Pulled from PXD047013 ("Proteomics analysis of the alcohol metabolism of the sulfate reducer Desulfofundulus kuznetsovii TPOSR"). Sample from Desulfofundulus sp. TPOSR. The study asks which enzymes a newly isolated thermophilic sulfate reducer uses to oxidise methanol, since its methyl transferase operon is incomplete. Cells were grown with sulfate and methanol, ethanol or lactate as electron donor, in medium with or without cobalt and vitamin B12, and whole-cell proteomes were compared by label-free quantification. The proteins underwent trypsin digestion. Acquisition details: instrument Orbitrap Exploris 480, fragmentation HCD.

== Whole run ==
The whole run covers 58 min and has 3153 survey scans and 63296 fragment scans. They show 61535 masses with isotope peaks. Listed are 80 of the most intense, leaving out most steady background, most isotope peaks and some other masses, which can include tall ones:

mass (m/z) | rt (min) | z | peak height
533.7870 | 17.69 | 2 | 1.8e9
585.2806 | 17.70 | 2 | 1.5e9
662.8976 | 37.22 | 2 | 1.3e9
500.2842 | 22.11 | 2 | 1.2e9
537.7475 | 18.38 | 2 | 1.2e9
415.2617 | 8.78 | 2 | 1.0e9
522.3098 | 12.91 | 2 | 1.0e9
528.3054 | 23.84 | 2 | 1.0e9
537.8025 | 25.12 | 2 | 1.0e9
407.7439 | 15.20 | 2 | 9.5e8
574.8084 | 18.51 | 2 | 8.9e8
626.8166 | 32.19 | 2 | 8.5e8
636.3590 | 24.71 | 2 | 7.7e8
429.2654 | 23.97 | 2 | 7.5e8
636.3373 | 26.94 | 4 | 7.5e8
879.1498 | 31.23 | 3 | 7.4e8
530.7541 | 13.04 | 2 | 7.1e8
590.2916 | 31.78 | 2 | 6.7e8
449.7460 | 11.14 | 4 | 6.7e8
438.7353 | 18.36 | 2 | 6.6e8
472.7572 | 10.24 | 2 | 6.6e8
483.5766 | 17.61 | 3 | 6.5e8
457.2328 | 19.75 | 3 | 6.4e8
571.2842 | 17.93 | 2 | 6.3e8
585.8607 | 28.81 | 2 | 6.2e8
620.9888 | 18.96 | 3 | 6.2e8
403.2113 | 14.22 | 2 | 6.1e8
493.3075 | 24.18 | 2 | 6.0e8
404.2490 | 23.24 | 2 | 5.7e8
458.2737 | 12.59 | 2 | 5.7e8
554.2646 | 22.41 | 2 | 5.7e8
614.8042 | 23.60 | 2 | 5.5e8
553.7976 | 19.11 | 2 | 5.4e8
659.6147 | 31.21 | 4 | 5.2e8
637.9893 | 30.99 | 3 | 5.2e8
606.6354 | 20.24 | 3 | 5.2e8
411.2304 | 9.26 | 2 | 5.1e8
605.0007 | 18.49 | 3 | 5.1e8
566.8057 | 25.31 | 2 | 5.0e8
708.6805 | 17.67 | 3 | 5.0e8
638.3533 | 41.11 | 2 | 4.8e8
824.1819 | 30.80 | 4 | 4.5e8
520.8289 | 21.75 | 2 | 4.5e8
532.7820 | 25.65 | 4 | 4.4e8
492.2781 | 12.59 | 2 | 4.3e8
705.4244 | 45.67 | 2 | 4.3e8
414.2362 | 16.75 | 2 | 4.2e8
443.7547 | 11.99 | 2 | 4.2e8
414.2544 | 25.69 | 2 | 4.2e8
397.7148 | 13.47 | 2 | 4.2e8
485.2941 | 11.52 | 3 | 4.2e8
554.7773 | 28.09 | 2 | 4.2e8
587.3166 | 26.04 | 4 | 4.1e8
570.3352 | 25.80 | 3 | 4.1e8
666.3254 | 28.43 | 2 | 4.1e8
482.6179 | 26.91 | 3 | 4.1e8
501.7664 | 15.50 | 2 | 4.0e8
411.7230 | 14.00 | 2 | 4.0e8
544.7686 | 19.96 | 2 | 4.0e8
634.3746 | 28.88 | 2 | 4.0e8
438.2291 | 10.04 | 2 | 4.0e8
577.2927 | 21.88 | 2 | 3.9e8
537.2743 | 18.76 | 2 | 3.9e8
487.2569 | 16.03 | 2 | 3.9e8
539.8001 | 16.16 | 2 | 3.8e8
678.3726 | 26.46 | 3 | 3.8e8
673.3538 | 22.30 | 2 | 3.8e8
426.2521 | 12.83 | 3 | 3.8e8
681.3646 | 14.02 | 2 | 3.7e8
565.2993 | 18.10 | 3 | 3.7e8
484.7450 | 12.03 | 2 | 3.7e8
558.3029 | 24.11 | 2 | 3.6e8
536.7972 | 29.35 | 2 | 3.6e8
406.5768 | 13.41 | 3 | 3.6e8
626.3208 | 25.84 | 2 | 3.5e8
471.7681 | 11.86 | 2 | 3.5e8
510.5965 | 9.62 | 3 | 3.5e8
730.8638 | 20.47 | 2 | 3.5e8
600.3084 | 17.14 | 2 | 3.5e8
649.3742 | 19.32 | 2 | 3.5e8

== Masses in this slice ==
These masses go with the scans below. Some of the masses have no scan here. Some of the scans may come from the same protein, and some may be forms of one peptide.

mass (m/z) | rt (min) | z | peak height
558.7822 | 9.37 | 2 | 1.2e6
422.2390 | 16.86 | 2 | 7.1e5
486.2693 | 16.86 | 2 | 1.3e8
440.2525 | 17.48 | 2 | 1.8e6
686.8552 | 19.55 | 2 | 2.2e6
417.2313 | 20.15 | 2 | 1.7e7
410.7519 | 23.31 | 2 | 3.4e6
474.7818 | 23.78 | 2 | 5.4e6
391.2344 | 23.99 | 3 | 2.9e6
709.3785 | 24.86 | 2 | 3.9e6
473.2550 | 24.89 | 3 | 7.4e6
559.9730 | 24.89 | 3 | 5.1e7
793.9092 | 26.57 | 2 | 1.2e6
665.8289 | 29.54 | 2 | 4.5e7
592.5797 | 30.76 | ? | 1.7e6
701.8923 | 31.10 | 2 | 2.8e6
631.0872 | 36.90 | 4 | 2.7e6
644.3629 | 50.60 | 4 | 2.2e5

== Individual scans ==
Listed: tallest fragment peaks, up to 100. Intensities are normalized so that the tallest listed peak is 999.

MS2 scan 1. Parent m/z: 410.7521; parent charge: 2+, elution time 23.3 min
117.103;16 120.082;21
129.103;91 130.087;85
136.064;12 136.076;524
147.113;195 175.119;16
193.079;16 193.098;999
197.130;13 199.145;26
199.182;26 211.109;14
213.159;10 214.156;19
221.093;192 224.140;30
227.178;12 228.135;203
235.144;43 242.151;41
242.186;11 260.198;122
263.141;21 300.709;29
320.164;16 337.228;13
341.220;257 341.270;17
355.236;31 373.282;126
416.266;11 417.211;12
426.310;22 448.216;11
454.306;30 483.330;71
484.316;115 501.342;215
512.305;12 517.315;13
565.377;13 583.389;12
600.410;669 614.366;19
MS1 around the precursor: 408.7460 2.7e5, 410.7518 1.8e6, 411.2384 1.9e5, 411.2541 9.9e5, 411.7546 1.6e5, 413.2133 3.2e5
Fragment matches: y1-H2O = 129.103, y1-NH3 = 130.087, imm Y = 136.076, y1 = 147.113, a2 = 193.098, internal-LI-CO = 199.182, internal-QL-CO = 214.156, b2 = 221.093, internal-LI = 227.178, internal-VQ = 228.135, internal-YV-CO = 235.144, internal-QL = 242.151, y2-H2O = 242.186, y2 = 260.198, internal-YV = 263.141, y5++ = 300.709, b3 = 320.164, internal-VQL = 341.220, internal-QLI = 355.236, y3 = 373.282, b4 = 448.216, internal-VQLI = 454.306, y4-H2O = 483.330, y4-NH3 = 484.316, y4 = 501.342, y5-NH3 = 583.389, y5 = 600.410
Top hit: GYVQLIK, confident
From: NADPH-dependent glutamate synthase beta chain (SAMN02745219_00786, A0A1M6CWT1, Desulfofundulus thermosubterraneus)

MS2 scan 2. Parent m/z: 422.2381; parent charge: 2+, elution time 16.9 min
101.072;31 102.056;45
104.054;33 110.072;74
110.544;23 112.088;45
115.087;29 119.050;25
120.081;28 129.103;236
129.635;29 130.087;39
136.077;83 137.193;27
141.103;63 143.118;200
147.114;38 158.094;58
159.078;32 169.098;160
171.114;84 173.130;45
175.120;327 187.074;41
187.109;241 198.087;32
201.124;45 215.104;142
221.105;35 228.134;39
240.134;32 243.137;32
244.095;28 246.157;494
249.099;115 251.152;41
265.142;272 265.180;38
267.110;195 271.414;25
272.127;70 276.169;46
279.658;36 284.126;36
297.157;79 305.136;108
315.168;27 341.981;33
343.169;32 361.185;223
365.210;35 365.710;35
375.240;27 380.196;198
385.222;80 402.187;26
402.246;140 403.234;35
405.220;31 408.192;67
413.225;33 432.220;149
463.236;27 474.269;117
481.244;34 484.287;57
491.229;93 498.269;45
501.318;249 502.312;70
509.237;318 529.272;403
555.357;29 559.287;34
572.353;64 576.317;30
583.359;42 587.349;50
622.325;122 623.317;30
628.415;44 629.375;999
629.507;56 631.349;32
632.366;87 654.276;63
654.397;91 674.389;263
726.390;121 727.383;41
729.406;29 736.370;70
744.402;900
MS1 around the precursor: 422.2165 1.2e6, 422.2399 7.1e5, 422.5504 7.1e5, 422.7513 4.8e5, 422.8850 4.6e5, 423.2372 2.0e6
Fragment matches: imm R-NH3 = 112.088, y1-NH3 = 158.094, y1 = 175.120, a2 = 187.109, b2 = 215.104, internal-GAV = 228.134, internal-DGA = 244.095, b3 = 272.127, y3-NH3 = 385.222, y3 = 402.246, y4-NH3 = 484.287, y4 = 501.318, y5 = 572.353, y6 = 629.375, y7-H2O = 726.390, y7-NH3 = 727.383, y7 = 744.402
Top hit: VDGAVNIR, confident
From: NADPH-dependent glutamate synthase beta chain (SAMN02745219_00786, A0A1M6CWT1, Desulfofundulus thermosubterraneus)

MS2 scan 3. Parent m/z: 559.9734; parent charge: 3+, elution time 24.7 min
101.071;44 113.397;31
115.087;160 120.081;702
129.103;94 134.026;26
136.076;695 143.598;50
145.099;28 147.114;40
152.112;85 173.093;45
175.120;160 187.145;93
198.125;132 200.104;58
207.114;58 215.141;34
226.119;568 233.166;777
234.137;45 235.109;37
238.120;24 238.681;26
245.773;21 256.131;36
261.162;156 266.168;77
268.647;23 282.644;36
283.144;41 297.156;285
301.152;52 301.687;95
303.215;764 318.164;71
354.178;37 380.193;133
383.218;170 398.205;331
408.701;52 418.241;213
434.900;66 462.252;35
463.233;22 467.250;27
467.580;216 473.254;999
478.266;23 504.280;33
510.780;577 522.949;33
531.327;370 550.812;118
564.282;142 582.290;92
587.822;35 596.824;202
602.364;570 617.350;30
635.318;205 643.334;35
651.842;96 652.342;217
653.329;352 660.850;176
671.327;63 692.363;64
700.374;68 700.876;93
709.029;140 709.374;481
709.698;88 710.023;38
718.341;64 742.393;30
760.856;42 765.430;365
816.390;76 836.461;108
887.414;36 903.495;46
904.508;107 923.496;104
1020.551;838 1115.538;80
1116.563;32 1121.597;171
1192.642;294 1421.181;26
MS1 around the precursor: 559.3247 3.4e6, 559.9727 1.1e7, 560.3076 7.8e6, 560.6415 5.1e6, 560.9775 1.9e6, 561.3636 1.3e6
Fragment matches: imm Q = 101.071, imm F = 120.081, imm Y = 136.076, y2-NH3++ = 143.598, internal-AT-CO = 145.099, y2++ = 152.112, internal-AT = 173.093, y1 = 175.120, internal-PQ-CO = 198.125, internal-QA = 200.104, internal-AY-CO = 207.114, internal-PQ = 226.119, a2 = 233.166, internal-AY = 235.109, internal-PSA-H2O = 238.120, internal-PSA = 256.131, b2 = 261.162, y4++ = 266.168, internal-QAT-H2O = 283.144, internal-PQA = 297.156, internal-QAT = 301.152, y5++ = 301.687, y2 = 303.215, y6++ = 383.218, internal-PQAT = 398.205, y3 = 418.241, y8++ = 462.252, y13+++ = 473.254, y9++ = 510.780, y4 = 531.327, internal-PQATPS = 582.290, y11-H2O++ = 587.822, y11++ = 596.824, y5 = 602.364, y12-H2O++ = 651.842, y12-NH3++ = 652.342, y12++ = 660.850, y13-H2O++ = 700.374, y13-H2O++ M+1 = 700.876, y13++ = 709.374, y6 = 765.430, y7 = 836.461, y8 = 923.496, y9 = 1020.551, y10 = 1121.597, y11 = 1192.642
Top hit: LFPQATPSAYAIDKR, confident
From: NADPH-dependent glutamate synthase beta chain (SAMN02745219_00786, A0A1M6CWT1, Desulfofundulus thermosubterraneus)

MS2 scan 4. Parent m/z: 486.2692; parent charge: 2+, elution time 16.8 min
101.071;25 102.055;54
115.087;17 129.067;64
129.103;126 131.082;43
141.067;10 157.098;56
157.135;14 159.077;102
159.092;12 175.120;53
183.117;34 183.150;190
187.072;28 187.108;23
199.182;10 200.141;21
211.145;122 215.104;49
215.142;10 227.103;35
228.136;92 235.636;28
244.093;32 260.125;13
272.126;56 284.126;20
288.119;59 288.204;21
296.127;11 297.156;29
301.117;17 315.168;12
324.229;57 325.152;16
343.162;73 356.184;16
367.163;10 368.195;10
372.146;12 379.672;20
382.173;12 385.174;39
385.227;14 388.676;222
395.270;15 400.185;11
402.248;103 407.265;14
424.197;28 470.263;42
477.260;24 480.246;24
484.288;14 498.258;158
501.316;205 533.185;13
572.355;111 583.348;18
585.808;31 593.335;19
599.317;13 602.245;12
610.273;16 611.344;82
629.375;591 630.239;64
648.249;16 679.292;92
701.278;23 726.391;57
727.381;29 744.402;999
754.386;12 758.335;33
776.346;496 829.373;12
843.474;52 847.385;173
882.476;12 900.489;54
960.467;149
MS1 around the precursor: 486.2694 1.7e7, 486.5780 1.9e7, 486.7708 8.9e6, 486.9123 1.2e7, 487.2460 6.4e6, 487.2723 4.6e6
Compared with scan 2, the neutral mass is about 128.06 Da heavier. The two peak together, so the shorter may have broken off the longer in the ion source. The peaks in common include scan 2's y1, y3, y4, y5, y6 and y7. Shifted by that mass: that scan's b2 to 343.162 (b4 here), b3 to 400.185 (b5 here).
Fragment matches: a2 = 101.071, b2 = 129.067, internal-GV-CO = 129.103, internal-GV = 157.098, y1 = 175.120, internal-VD-CO = 187.108, a3 = 200.141, internal-VD = 215.104, b3 = 228.136, internal-DGA = 244.093, internal-GVD = 272.126, y2 = 288.204, a4 = 315.168, b4-H2O = 325.152, b4 = 343.162, b5-H2O = 382.173, b5 = 400.185, y3 = 402.248, precursor-H2O++ = 477.260, y4-NH3 = 484.288, y4 = 501.316, y5 = 572.355, y6 = 629.375, y7-H2O = 726.391, y7-NH3 = 727.381, y7 = 744.402, y8 = 843.474, y9-H2O = 882.476, y9 = 900.489
Top hit: AGVDGAVNIR, confident
From: NADPH-dependent glutamate synthase beta chain (SAMN02745219_00786, A0A1M6CWT1, Desulfofundulus thermosubterraneus)

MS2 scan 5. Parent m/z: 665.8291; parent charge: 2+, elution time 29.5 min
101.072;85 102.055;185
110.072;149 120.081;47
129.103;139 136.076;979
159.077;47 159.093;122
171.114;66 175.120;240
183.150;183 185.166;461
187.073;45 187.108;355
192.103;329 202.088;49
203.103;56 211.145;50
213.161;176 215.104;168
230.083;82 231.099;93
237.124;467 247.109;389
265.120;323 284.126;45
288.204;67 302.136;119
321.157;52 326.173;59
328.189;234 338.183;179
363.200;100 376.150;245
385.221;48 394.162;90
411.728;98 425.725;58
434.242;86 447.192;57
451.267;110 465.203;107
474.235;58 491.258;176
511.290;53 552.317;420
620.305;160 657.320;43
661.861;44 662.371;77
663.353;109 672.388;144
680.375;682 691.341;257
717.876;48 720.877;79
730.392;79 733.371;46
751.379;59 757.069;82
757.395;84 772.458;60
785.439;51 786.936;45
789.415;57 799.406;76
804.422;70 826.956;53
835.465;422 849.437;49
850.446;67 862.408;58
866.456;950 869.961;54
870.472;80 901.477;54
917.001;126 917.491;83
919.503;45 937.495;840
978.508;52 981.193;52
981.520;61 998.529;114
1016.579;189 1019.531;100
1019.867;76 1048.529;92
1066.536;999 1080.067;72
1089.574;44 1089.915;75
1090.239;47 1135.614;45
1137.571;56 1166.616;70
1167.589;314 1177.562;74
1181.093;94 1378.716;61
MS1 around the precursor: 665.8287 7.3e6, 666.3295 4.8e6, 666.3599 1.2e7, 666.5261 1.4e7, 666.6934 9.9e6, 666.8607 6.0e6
Fragment matches: imm Q = 101.072, imm E = 102.055, imm Y = 136.076, imm W = 159.093, y1 = 175.120, internal-TE-CO = 203.103, internal-TE = 231.099, a2 = 237.124, b2-H2O = 247.109, b2 = 265.120, internal-TEA-H2O = 284.126, internal-TEA = 302.136, y2-NH3 = 321.157, y2 = 338.183, b3-H2O = 376.150, b3 = 394.162, y3-NH3 = 434.242, b4-H2O = 447.192, y3 = 451.267, b4 = 465.203, y4 = 552.317, precursor-NH3++ = 657.320, y5-H2O = 662.371, y5-NH3 = 663.353, y5 = 680.375, y6-NH3 = 849.437, y6 = 866.456, y7 = 937.495, y8-H2O = 1048.529, y8 = 1066.536, y9 = 1167.589
Top hit: YTEAWQTIYR, confident
From: NADPH-dependent glutamate synthase beta chain (SAMN02745219_00786, A0A1M6CWT1, Desulfofundulus thermosubterraneus)

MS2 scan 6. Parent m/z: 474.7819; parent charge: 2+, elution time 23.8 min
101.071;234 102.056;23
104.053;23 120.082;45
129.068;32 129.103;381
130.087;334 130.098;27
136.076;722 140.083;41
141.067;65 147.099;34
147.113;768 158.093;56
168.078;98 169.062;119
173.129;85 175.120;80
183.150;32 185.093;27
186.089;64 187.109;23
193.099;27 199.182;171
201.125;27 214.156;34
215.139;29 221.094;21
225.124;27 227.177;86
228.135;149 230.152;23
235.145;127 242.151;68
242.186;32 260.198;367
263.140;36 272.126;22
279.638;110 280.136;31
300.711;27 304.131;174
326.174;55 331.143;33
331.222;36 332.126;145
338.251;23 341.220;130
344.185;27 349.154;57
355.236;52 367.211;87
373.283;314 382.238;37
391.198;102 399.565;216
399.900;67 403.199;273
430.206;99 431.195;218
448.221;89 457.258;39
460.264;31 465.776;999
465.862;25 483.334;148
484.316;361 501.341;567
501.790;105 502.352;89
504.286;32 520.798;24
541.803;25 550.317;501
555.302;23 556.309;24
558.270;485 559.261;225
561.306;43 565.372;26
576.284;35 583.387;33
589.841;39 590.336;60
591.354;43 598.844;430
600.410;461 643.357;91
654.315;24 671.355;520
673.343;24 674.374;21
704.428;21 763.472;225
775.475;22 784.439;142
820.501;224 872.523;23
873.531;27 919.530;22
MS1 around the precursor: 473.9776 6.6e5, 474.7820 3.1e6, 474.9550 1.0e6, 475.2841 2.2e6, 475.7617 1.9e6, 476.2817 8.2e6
Compared with scan 1, this peptide measures about 128.06 Da heavier. The peaks in common include scan 1's y1, y2, y3, y4, y5 and y5++. Moved by the same mass: that scan's b2 to 349.154 (b3 here), b3 to 448.221 (b4 here), b4 to 576.284 (b5 here).
Fragment matches: a1 = 101.071, y1-H2O = 129.103, y1-NH3 = 130.087, imm Y = 136.076, y1 = 147.113, a2 = 158.093, b2-H2O = 168.078, b2-NH3 = 169.062, b2 = 186.089, internal-GY-CO = 193.099, internal-LI-CO = 199.182, internal-QL-CO = 214.156, internal-GY = 221.094, internal-LI = 227.177, internal-VQ = 228.135, internal-YV-CO = 235.145, internal-QL = 242.151, y2-H2O = 242.186, y2 = 260.198, internal-YV = 263.140, y5++ = 300.711, b3-H2O = 331.143, b3-NH3 = 332.126, internal-VQL = 341.220, b3 = 349.154, internal-QLI = 355.236, y3 = 373.283, y6++ = 382.238, internal-YVQ = 391.198, b4-H2O = 430.206, b4-NH3 = 431.195, b4 = 448.221, precursor-H2O++ = 465.776, y4-H2O = 483.334, y4-NH3 = 484.316, y4 = 501.341, internal-YVQL = 504.286, b5-H2O = 558.270, b5-NH3 = 559.261, b5 = 576.284, y5-NH3 = 583.387, y5 = 600.410, b6-H2O = 671.355, y6 = 763.472, b7-H2O = 784.439, y7 = 820.501
Top hit: QGYVQLIK, confident
From: NADPH-dependent glutamate synthase beta chain (SAMN02745219_00786, A0A1M6CWT1, Desulfofundulus thermosubterraneus)

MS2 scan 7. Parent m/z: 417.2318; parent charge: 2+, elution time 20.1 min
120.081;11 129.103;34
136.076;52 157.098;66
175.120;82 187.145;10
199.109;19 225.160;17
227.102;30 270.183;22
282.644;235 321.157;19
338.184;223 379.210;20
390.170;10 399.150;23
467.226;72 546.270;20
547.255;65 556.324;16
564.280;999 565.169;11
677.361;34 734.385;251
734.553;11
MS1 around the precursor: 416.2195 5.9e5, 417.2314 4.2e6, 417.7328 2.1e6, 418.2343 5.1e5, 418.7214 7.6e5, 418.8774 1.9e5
Fragment matches: a2 = 129.103, imm Y = 136.076, b2 = 157.098, y1 = 175.120, internal-PE-CO = 199.109, internal-PE = 227.102, b3 = 270.183, y4++ = 282.644, y2-NH3 = 321.157, y2 = 338.184, internal-PEY = 390.170, y3 = 467.226, y4-H2O = 546.270, y4-NH3 = 547.255, y4 = 564.280, y5 = 677.361, y6 = 734.385
Top hit: VGIPEYR, confident
From: NADPH-dependent glutamate synthase beta chain (SAMN02745219_00786, A0A1M6CWT1, Desulfofundulus thermosubterraneus)

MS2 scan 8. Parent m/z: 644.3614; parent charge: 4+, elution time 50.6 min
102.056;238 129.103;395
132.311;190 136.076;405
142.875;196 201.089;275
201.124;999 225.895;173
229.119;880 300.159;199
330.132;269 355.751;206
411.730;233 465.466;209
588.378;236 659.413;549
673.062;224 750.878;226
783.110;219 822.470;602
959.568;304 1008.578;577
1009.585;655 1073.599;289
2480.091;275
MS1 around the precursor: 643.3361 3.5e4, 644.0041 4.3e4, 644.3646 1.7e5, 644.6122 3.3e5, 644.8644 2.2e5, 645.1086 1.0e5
Fragment matches: imm E = 102.056, y1-H2O = 129.103, imm Y = 136.076, internal-EA = 201.089, a2 = 201.124, b2 = 229.119, b3 = 300.159, internal-EAE = 330.132, y5 = 588.378, y6 = 659.413, y18+++ = 673.062, y7 = 822.470, y17++ = 959.568, y9 = 1008.578, y9 M+1 = 1009.585, y19++ = 1073.599
Top hit: VEAEEVNQAKEILLSVYAALKEK, probable
From: UPF0297 protein SAMN02745219_02281 (SAMN02745219_02281, A0A1M6ICZ7, Desulfofundulus thermosubterraneus)

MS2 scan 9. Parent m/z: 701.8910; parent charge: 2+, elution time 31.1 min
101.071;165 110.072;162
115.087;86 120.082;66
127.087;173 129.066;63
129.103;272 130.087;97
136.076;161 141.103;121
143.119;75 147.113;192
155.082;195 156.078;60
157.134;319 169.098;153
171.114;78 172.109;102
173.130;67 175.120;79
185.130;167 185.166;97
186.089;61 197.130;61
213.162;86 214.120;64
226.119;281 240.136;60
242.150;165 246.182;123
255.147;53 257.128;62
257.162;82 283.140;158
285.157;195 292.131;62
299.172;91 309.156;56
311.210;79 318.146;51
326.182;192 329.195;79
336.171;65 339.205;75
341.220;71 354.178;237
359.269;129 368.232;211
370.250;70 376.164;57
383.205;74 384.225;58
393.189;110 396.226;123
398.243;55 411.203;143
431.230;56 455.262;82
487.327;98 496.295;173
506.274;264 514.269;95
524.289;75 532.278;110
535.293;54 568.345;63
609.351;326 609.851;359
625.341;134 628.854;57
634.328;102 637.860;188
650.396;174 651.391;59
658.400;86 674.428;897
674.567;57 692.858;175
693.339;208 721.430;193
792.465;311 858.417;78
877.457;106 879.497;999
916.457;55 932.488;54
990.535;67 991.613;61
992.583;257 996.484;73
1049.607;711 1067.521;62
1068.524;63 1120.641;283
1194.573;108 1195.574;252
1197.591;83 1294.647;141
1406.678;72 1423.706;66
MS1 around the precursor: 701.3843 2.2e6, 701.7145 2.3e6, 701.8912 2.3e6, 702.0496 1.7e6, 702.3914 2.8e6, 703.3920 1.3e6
Fragment matches: a2 = 101.071, b2 = 129.066, y1-H2O = 129.103, y1-NH3 = 130.087, imm Y = 136.076, y1 = 147.113, b3 = 186.089, internal-AGP = 226.119, internal-AGL = 242.150, y2 = 246.182, a4 = 255.147, b4 = 283.140, a5 = 326.182, b5-H2O = 336.171, internal-PAGL = 339.205, internal-QLV = 341.220, b5 = 354.178, y3 = 359.269, a6 = 383.205, b6-H2O = 393.189, b6 = 411.203, y4 = 487.327, b7-H2O = 506.274, b7 = 524.289, y12++ = 609.351, y12++ M+1 = 609.851, y13-H2O++ = 628.854, y13++ = 637.860, y5 = 650.396, y6 = 721.430, y7 = 792.465, y8 = 879.497, b11 = 916.457, y9 = 992.583, y10 = 1049.607, y11 = 1120.641
Top hit: GAGPAGLSAAYQLVK, confident
From: NADPH-dependent glutamate synthase beta chain (SAMN02745219_00786, A0A1M6CWT1, Desulfofundulus thermosubterraneus)

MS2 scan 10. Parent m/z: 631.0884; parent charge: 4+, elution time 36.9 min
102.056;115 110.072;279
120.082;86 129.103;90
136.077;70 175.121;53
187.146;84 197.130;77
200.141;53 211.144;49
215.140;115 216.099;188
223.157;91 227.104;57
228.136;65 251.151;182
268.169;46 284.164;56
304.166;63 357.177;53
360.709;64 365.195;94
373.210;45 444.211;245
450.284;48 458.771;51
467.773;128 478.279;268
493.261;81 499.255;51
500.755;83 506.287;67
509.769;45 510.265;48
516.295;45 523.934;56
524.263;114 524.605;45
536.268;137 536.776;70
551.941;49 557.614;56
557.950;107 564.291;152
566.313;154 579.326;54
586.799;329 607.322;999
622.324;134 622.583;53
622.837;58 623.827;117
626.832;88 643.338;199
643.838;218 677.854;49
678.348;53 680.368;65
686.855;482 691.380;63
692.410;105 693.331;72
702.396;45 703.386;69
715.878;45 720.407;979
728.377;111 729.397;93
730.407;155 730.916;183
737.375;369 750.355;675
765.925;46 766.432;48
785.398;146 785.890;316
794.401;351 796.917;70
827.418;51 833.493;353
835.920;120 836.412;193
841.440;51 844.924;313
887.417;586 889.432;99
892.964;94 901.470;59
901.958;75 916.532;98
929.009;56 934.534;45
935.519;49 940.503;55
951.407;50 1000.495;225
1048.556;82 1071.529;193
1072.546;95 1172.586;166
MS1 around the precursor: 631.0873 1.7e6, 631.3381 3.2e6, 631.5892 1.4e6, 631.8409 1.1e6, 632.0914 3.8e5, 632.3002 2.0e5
Fragment matches: imm E = 102.056, imm H = 110.072, imm F = 120.082, y1 = 175.121, internal-LT-CO = 187.146, internal-LT-H2O = 197.130, internal-LN-CO = 200.141, internal-LT = 215.140, internal-TN = 216.099, a2 = 223.157, internal-LN = 228.136, b2 = 251.151, b5++ = 304.166, internal-NIE = 357.177, b6++ = 360.709, b3 = 365.195, internal-SLTA = 373.210, y8++ = 444.211, a4 = 450.284, b8-H2O++ = 458.771, b8++ = 467.773, b4 = 478.279, y9++ = 500.755, y10++ = 536.268, y5 = 564.291, b10-H2O++ = 566.313, a5 = 579.326, y11++ = 586.799, b5 = 607.322, precursor-NH3++++ = 626.832, y12++ = 643.338, y12++ M+1 = 643.838, y13-H2O++ = 677.854, y13-NH3++ = 678.348, y13++ = 686.855, a6 = 692.410, y6 = 693.331, b6-H2O = 702.396, b6-NH3 = 703.386, b6 = 720.407, y14-H2O++ = 728.377, y14++ = 737.375, y7 = 750.355, y15-H2O++ = 785.398, y15-NH3++ = 785.890, y15++ = 794.401, b7 = 833.493, y16-H2O++ = 835.920, y16-NH3++ = 836.412, y16++ = 844.924, y8 = 887.417, y17++ = 901.470, b8-H2O = 916.532, b8 = 934.534, y9 = 1000.495, y10 = 1071.529, y11 = 1172.586
Top hit: HLNIEILTNTSLTALHGEAGNFR, confident
From: NADPH-dependent glutamate synthase beta chain (SAMN02745219_00786, A0A1M6CWT1, Desulfofundulus thermosubterraneus)

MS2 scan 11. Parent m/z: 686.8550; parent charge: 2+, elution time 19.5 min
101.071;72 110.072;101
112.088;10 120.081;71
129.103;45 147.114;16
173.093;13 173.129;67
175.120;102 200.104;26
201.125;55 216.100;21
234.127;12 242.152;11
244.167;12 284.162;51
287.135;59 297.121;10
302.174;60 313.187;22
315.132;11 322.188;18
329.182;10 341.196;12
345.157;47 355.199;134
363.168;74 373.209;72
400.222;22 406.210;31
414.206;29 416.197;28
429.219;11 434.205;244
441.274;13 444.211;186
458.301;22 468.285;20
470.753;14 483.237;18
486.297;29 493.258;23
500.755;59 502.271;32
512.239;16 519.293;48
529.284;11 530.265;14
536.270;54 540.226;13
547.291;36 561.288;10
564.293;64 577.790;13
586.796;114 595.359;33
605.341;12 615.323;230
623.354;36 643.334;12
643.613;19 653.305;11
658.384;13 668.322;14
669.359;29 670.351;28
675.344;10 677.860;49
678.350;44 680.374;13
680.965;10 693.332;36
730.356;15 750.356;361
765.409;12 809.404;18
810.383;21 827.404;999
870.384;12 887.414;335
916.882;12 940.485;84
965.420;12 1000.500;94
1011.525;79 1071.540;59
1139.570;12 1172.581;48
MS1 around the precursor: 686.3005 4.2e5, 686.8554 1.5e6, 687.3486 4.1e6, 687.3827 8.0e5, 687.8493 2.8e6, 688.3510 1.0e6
Compared with scan 10, this peptide measures about 1148.63 Da lighter. Recurring here: scan 10's y8++, y9, y9++, y10, y10++, y11, y11++ and y12++.
Fragment matches: imm H = 110.072, imm R-NH3 = 112.088, imm F = 120.081, internal-TA = 173.093, a2 = 173.129, y1 = 175.120, b2 = 201.125, b3-H2O = 284.162, b3 = 302.174, internal-GEAG = 315.132, y2 = 322.188, b4-H2O = 355.199, b4 = 373.209, y8++ = 444.211, a5 = 458.301, b5-H2O = 468.285, b5 = 486.297, y4 = 493.258, y9++ = 500.755, y10++ = 536.270, y5 = 564.293, y11-H2O++ = 577.790, y11++ = 586.796, a6 = 595.359, b6-H2O = 605.341, b6 = 623.354, y12++ = 643.334, precursor-H2O++ = 677.860, precursor-NH3++ = 678.350, b7 = 680.374, y6 = 693.332, y7 = 750.356, b8 = 809.404, y8-NH3 = 870.384, y8 = 887.414, y9 = 1000.500, y10 = 1071.540, y11 = 1172.581
Top hit: SLTALHGEAGNFR, confident
From: NADPH-dependent glutamate synthase beta chain (SAMN02745219_00786, A0A1M6CWT1, Desulfofundulus thermosubterraneus)

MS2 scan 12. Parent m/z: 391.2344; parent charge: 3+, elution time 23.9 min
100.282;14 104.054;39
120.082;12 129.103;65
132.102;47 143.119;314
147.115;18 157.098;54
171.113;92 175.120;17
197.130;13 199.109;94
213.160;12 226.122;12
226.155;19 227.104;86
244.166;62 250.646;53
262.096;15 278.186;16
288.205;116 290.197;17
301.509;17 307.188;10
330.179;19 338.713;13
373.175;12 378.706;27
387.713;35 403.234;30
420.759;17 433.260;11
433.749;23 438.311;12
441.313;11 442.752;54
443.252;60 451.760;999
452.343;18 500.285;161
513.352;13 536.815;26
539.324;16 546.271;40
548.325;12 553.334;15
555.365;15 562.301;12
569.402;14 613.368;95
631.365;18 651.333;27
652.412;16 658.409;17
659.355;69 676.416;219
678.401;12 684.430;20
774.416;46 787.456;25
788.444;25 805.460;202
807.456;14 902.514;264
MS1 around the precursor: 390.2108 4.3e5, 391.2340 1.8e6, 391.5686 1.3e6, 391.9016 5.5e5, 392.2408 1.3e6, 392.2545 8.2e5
Relative to scan 7, this peptide measures about 338.23 Da heavier. The peaks in common include that scan's b2. Moved by the same mass, divided by the ion's charge: that scan's y1 to 513.352 (y4 here), y2 to 676.416 (y5 here), y3 to 805.460 (y6 here), y4 to 902.514 (y7 here), y4++ to 451.760 (y7++ here).
Fragment matches: a2 = 129.103, internal-GI-CO = 143.119, y1 = 147.115, b2 = 157.098, internal-GI = 171.113, internal-PE-CO = 199.109, y2-H2O = 226.155, internal-PE = 227.104, y2 = 244.166, y7+++ = 301.509, y5++ = 338.713, y6++ = 403.234, internal-YRL = 433.260, y7-H2O++ = 442.752, y7-NH3++ = 443.252, y7++ = 451.760, y4 = 513.352, y9++ = 536.815, internal-PEYR = 546.271, internal-EYRL = 562.301, internal-PEYRL = 659.355, y5 = 676.416, y6-H2O = 787.456, y6 = 805.460, y7 = 902.514
Top hit: VGIPEYRLPK, confident
From: NADPH-dependent glutamate synthase beta chain (SAMN02745219_00786, A0A1M6CWT1, Desulfofundulus thermosubterraneus)

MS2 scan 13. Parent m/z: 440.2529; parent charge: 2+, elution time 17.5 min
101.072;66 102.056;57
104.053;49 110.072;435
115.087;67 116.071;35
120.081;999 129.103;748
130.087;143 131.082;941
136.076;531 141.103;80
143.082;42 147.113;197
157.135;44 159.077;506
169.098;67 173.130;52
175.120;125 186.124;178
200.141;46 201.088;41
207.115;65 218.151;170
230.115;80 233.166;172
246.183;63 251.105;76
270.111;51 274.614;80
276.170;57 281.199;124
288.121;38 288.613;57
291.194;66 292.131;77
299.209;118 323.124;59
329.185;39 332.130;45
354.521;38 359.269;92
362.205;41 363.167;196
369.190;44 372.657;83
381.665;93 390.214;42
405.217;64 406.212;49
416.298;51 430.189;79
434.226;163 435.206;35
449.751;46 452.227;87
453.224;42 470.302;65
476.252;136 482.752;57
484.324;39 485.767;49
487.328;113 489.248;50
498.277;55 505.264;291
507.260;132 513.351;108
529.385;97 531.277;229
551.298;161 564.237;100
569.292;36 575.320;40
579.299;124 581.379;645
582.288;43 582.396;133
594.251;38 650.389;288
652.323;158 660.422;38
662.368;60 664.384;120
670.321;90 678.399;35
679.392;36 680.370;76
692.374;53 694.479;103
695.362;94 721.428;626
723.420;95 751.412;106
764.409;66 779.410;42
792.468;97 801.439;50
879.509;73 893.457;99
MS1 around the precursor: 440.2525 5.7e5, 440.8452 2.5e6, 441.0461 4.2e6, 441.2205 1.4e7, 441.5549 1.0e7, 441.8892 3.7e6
Compared with scan 9, this peptide measures about 523.28 Da lighter. The peaks in common include that scan's y1, y2, y3, y4, y5, y6 and y7.
Fragment matches: imm Q = 101.072, y1-H2O = 129.103, y1-NH3 = 130.087, a2 = 131.082, imm Y = 136.076, y1 = 147.113, b2 = 159.077, b3 = 230.115, y2 = 246.183, y3 = 359.269, internal-AYQ = 363.167, internal-YQL = 405.217, y4-NH3 = 470.302, internal-AYQL = 476.252, y4 = 487.328, y5 = 650.389, y6 = 721.428, y7 = 792.468
Top hit: SAAYQLVK, confident
From: NADPH-dependent glutamate synthase beta chain (SAMN02745219_00786, A0A1M6CWT1, Desulfofundulus thermosubterraneus)

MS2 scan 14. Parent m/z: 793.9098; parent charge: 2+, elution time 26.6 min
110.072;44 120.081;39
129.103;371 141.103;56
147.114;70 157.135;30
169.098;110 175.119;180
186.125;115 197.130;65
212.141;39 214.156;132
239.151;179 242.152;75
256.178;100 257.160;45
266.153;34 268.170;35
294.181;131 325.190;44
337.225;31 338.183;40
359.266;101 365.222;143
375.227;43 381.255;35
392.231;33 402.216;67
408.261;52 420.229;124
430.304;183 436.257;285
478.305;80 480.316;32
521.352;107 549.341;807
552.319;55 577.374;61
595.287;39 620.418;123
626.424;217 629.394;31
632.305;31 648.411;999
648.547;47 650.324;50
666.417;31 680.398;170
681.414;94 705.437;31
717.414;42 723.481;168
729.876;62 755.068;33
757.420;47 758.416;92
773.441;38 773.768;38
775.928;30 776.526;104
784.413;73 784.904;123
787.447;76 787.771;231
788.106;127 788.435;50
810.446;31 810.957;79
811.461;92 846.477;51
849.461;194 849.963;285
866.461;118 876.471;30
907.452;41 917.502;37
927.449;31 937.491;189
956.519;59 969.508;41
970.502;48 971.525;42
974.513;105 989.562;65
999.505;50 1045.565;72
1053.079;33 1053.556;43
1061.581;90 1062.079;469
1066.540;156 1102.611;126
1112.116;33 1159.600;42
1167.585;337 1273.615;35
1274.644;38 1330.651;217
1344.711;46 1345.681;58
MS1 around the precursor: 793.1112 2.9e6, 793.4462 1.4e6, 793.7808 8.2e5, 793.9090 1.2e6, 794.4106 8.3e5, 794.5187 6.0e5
Relative to scan 5, the neutral mass is about 256.16 Da heavier. Recurring here: scan 5's y1, y2, y4, y6, y7, y8 and y9. Shifted by that mass: scan 5's b3 to 650.324 (b6 here).
Fragment matches: y1 = 175.119, b3-H2O = 239.151, b3 = 257.160, y2 = 338.183, a4 = 392.231, b4-H2O = 402.216, b4 = 420.229, y4 = 552.319, b6-H2O = 632.305, b6 = 650.324, y11++ = 729.876, precursor-H2O++ = 784.904, y6 = 866.461, b8 = 907.452, y7 = 937.491, y8 = 1066.540, y9 = 1167.585, y10 = 1330.651
Top hit: AGKYTEAWQTIYR, confident
From: NADPH-dependent glutamate synthase beta chain (SAMN02745219_00786, A0A1M6CWT1, Desulfofundulus thermosubterraneus)

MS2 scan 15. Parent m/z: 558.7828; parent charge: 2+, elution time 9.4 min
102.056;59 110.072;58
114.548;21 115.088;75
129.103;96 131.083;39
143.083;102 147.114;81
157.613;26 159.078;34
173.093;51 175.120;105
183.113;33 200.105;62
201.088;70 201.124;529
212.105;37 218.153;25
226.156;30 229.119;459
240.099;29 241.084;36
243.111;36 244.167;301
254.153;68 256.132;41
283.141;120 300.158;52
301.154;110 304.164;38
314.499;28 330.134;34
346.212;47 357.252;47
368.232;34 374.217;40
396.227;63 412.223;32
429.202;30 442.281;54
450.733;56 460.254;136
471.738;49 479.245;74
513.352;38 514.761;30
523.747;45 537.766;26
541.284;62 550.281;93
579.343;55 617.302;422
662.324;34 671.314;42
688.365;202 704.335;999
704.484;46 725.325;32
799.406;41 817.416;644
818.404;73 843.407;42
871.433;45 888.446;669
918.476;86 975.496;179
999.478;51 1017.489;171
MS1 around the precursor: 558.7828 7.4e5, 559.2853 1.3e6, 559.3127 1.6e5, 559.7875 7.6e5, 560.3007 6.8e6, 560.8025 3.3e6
Fragment matches: imm E = 102.056, y1-H2O = 129.103, y1 = 147.114, internal-EA-CO = 173.093, internal-QA = 200.105, internal-EA = 201.088, a2 = 201.124, y2 = 218.153, b2 = 229.119, internal-NQ = 243.111, b3 = 300.158, internal-EAE = 330.134, y3 = 346.212, b4 = 429.202, y4 = 460.254, precursor-NH3++ = 550.281, y6 = 688.365, y7-H2O = 799.406, y7 = 817.416, y8-NH3 = 871.433, y8 = 888.446, y9-H2O = 999.478, y9 = 1017.489
Top hit: VEAEEVNQAK, confident
From: UPF0297 protein SAMN02745219_02281 (SAMN02745219_02281, A0A1M6ICZ7, Desulfofundulus thermosubterraneus)

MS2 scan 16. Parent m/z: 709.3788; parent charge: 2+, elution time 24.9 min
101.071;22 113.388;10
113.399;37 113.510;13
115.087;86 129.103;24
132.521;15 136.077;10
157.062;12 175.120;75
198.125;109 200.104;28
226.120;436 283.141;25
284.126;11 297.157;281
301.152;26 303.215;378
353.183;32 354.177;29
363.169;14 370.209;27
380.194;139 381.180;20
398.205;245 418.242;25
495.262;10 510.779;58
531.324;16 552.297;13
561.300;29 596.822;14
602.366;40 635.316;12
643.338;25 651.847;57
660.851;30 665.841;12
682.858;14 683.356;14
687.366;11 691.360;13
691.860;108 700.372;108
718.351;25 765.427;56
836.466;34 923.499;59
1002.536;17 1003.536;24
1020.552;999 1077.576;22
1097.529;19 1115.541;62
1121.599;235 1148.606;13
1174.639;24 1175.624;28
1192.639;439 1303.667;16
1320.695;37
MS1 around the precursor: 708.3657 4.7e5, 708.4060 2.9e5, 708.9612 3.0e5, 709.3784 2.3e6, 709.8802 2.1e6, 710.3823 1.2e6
Against scan 3, the neutral mass is about 260.16 Da lighter. Recurring here: scan 3's y7, y8, y9, y9++, y10, y11, y11++ and y12++.
Fragment matches: imm Q = 101.071, imm Y = 136.077, y1 = 175.120, a2 = 198.125, internal-QA = 200.104, b2 = 226.120, internal-QAT-H2O = 283.141, b3 = 297.157, internal-QAT = 301.152, y2 = 303.215, a4 = 370.209, b4-H2O = 380.194, b4-NH3 = 381.180, b4 = 398.205, y3 = 418.242, b5 = 495.262, y9++ = 510.779, y4 = 531.324, y10-H2O++ = 552.297, y10++ = 561.300, y11++ = 596.822, y5 = 602.366, b7-H2O = 635.316, y12-H2O++ = 651.847, y12++ = 660.851, precursor-H2O++ = 700.372, y6 = 765.427, y7 = 836.466, y8 = 923.499, y9-H2O = 1002.536, y9 = 1020.552, b11-H2O = 1097.529, b11 = 1115.541, y10 = 1121.599, y11 = 1192.639, y12-NH3 = 1303.667, y12 = 1320.695
Top hit: PQATPSAYAIDKR, confident
From: NADPH-dependent glutamate synthase beta chain (SAMN02745219_00786, A0A1M6CWT1, Desulfofundulus thermosubterraneus)

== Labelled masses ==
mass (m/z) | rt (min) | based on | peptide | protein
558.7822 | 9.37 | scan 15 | VEAEEVNQAK | UPF0297 protein SAMN02745219_02281 (A0A1M6ICZ7)
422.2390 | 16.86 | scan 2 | VDGAVNIR | NADPH-dependent glutamate synthase beta chain (A0A1M6CWT1)
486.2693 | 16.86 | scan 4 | AGVDGAVNIR | NADPH-dependent glutamate synthase beta chain (A0A1M6CWT1)
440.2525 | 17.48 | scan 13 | SAAYQLVK | NADPH-dependent glutamate synthase beta chain (A0A1M6CWT1)
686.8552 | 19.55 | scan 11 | SLTALHGEAGNFR | NADPH-dependent glutamate synthase beta chain (A0A1M6CWT1)
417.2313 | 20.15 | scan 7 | VGIPEYR | NADPH-dependent glutamate synthase beta chain (A0A1M6CWT1)
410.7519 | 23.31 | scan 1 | GYVQLIK | NADPH-dependent glutamate synthase beta chain (A0A1M6CWT1)
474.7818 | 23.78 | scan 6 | QGYVQLIK | NADPH-dependent glutamate synthase beta chain (A0A1M6CWT1)
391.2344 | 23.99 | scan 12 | VGIPEYRLPK | NADPH-dependent glutamate synthase beta chain (A0A1M6CWT1)
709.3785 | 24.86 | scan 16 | PQATPSAYAIDKR | NADPH-dependent glutamate synthase beta chain (A0A1M6CWT1)
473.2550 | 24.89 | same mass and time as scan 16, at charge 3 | PQATPSAYAIDKR | NADPH-dependent glutamate synthase beta chain (A0A1M6CWT1)
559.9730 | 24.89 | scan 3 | LFPQATPSAYAIDKR | NADPH-dependent glutamate synthase beta chain (A0A1M6CWT1)
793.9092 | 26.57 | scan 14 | AGKYTEAWQTIYR | NADPH-dependent glutamate synthase beta chain (A0A1M6CWT1)
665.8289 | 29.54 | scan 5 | YTEAWQTIYR | NADPH-dependent glutamate synthase beta chain (A0A1M6CWT1)
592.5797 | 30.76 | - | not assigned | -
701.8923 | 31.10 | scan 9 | GAGPAGLSAAYQLVK | NADPH-dependent glutamate synthase beta chain (A0A1M6CWT1)
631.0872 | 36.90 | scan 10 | HLNIEILTNTSLTALHGEAGNFR | NADPH-dependent glutamate synthase beta chain (A0A1M6CWT1)
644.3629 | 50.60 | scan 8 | VEAEEVNQAKEILLSVYAALKEK | UPF0297 protein SAMN02745219_02281 (A0A1M6ICZ7)

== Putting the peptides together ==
- Scans 1, 2, 3, 4, 5, 6, 7, 9, 10, 11, 12, 13, 14 and 16: 14 peptides of NADPH-dependent glutamate synthase beta chain (SAMN02745219_00786, A0A1M6CWT1, Desulfofundulus thermosubterraneus). These scans cover residues 74-96, 142-156, 172-192, 215-224, 258-272 and 292-301 of its 1176 residues.
- Scans 8 and 15: 2 peptides of UPF0297 protein SAMN02745219_02281 (SAMN02745219_02281, A0A1M6ICZ7, Desulfofundulus thermosubterraneus). These scans cover residues 14-36 of its 89 residues.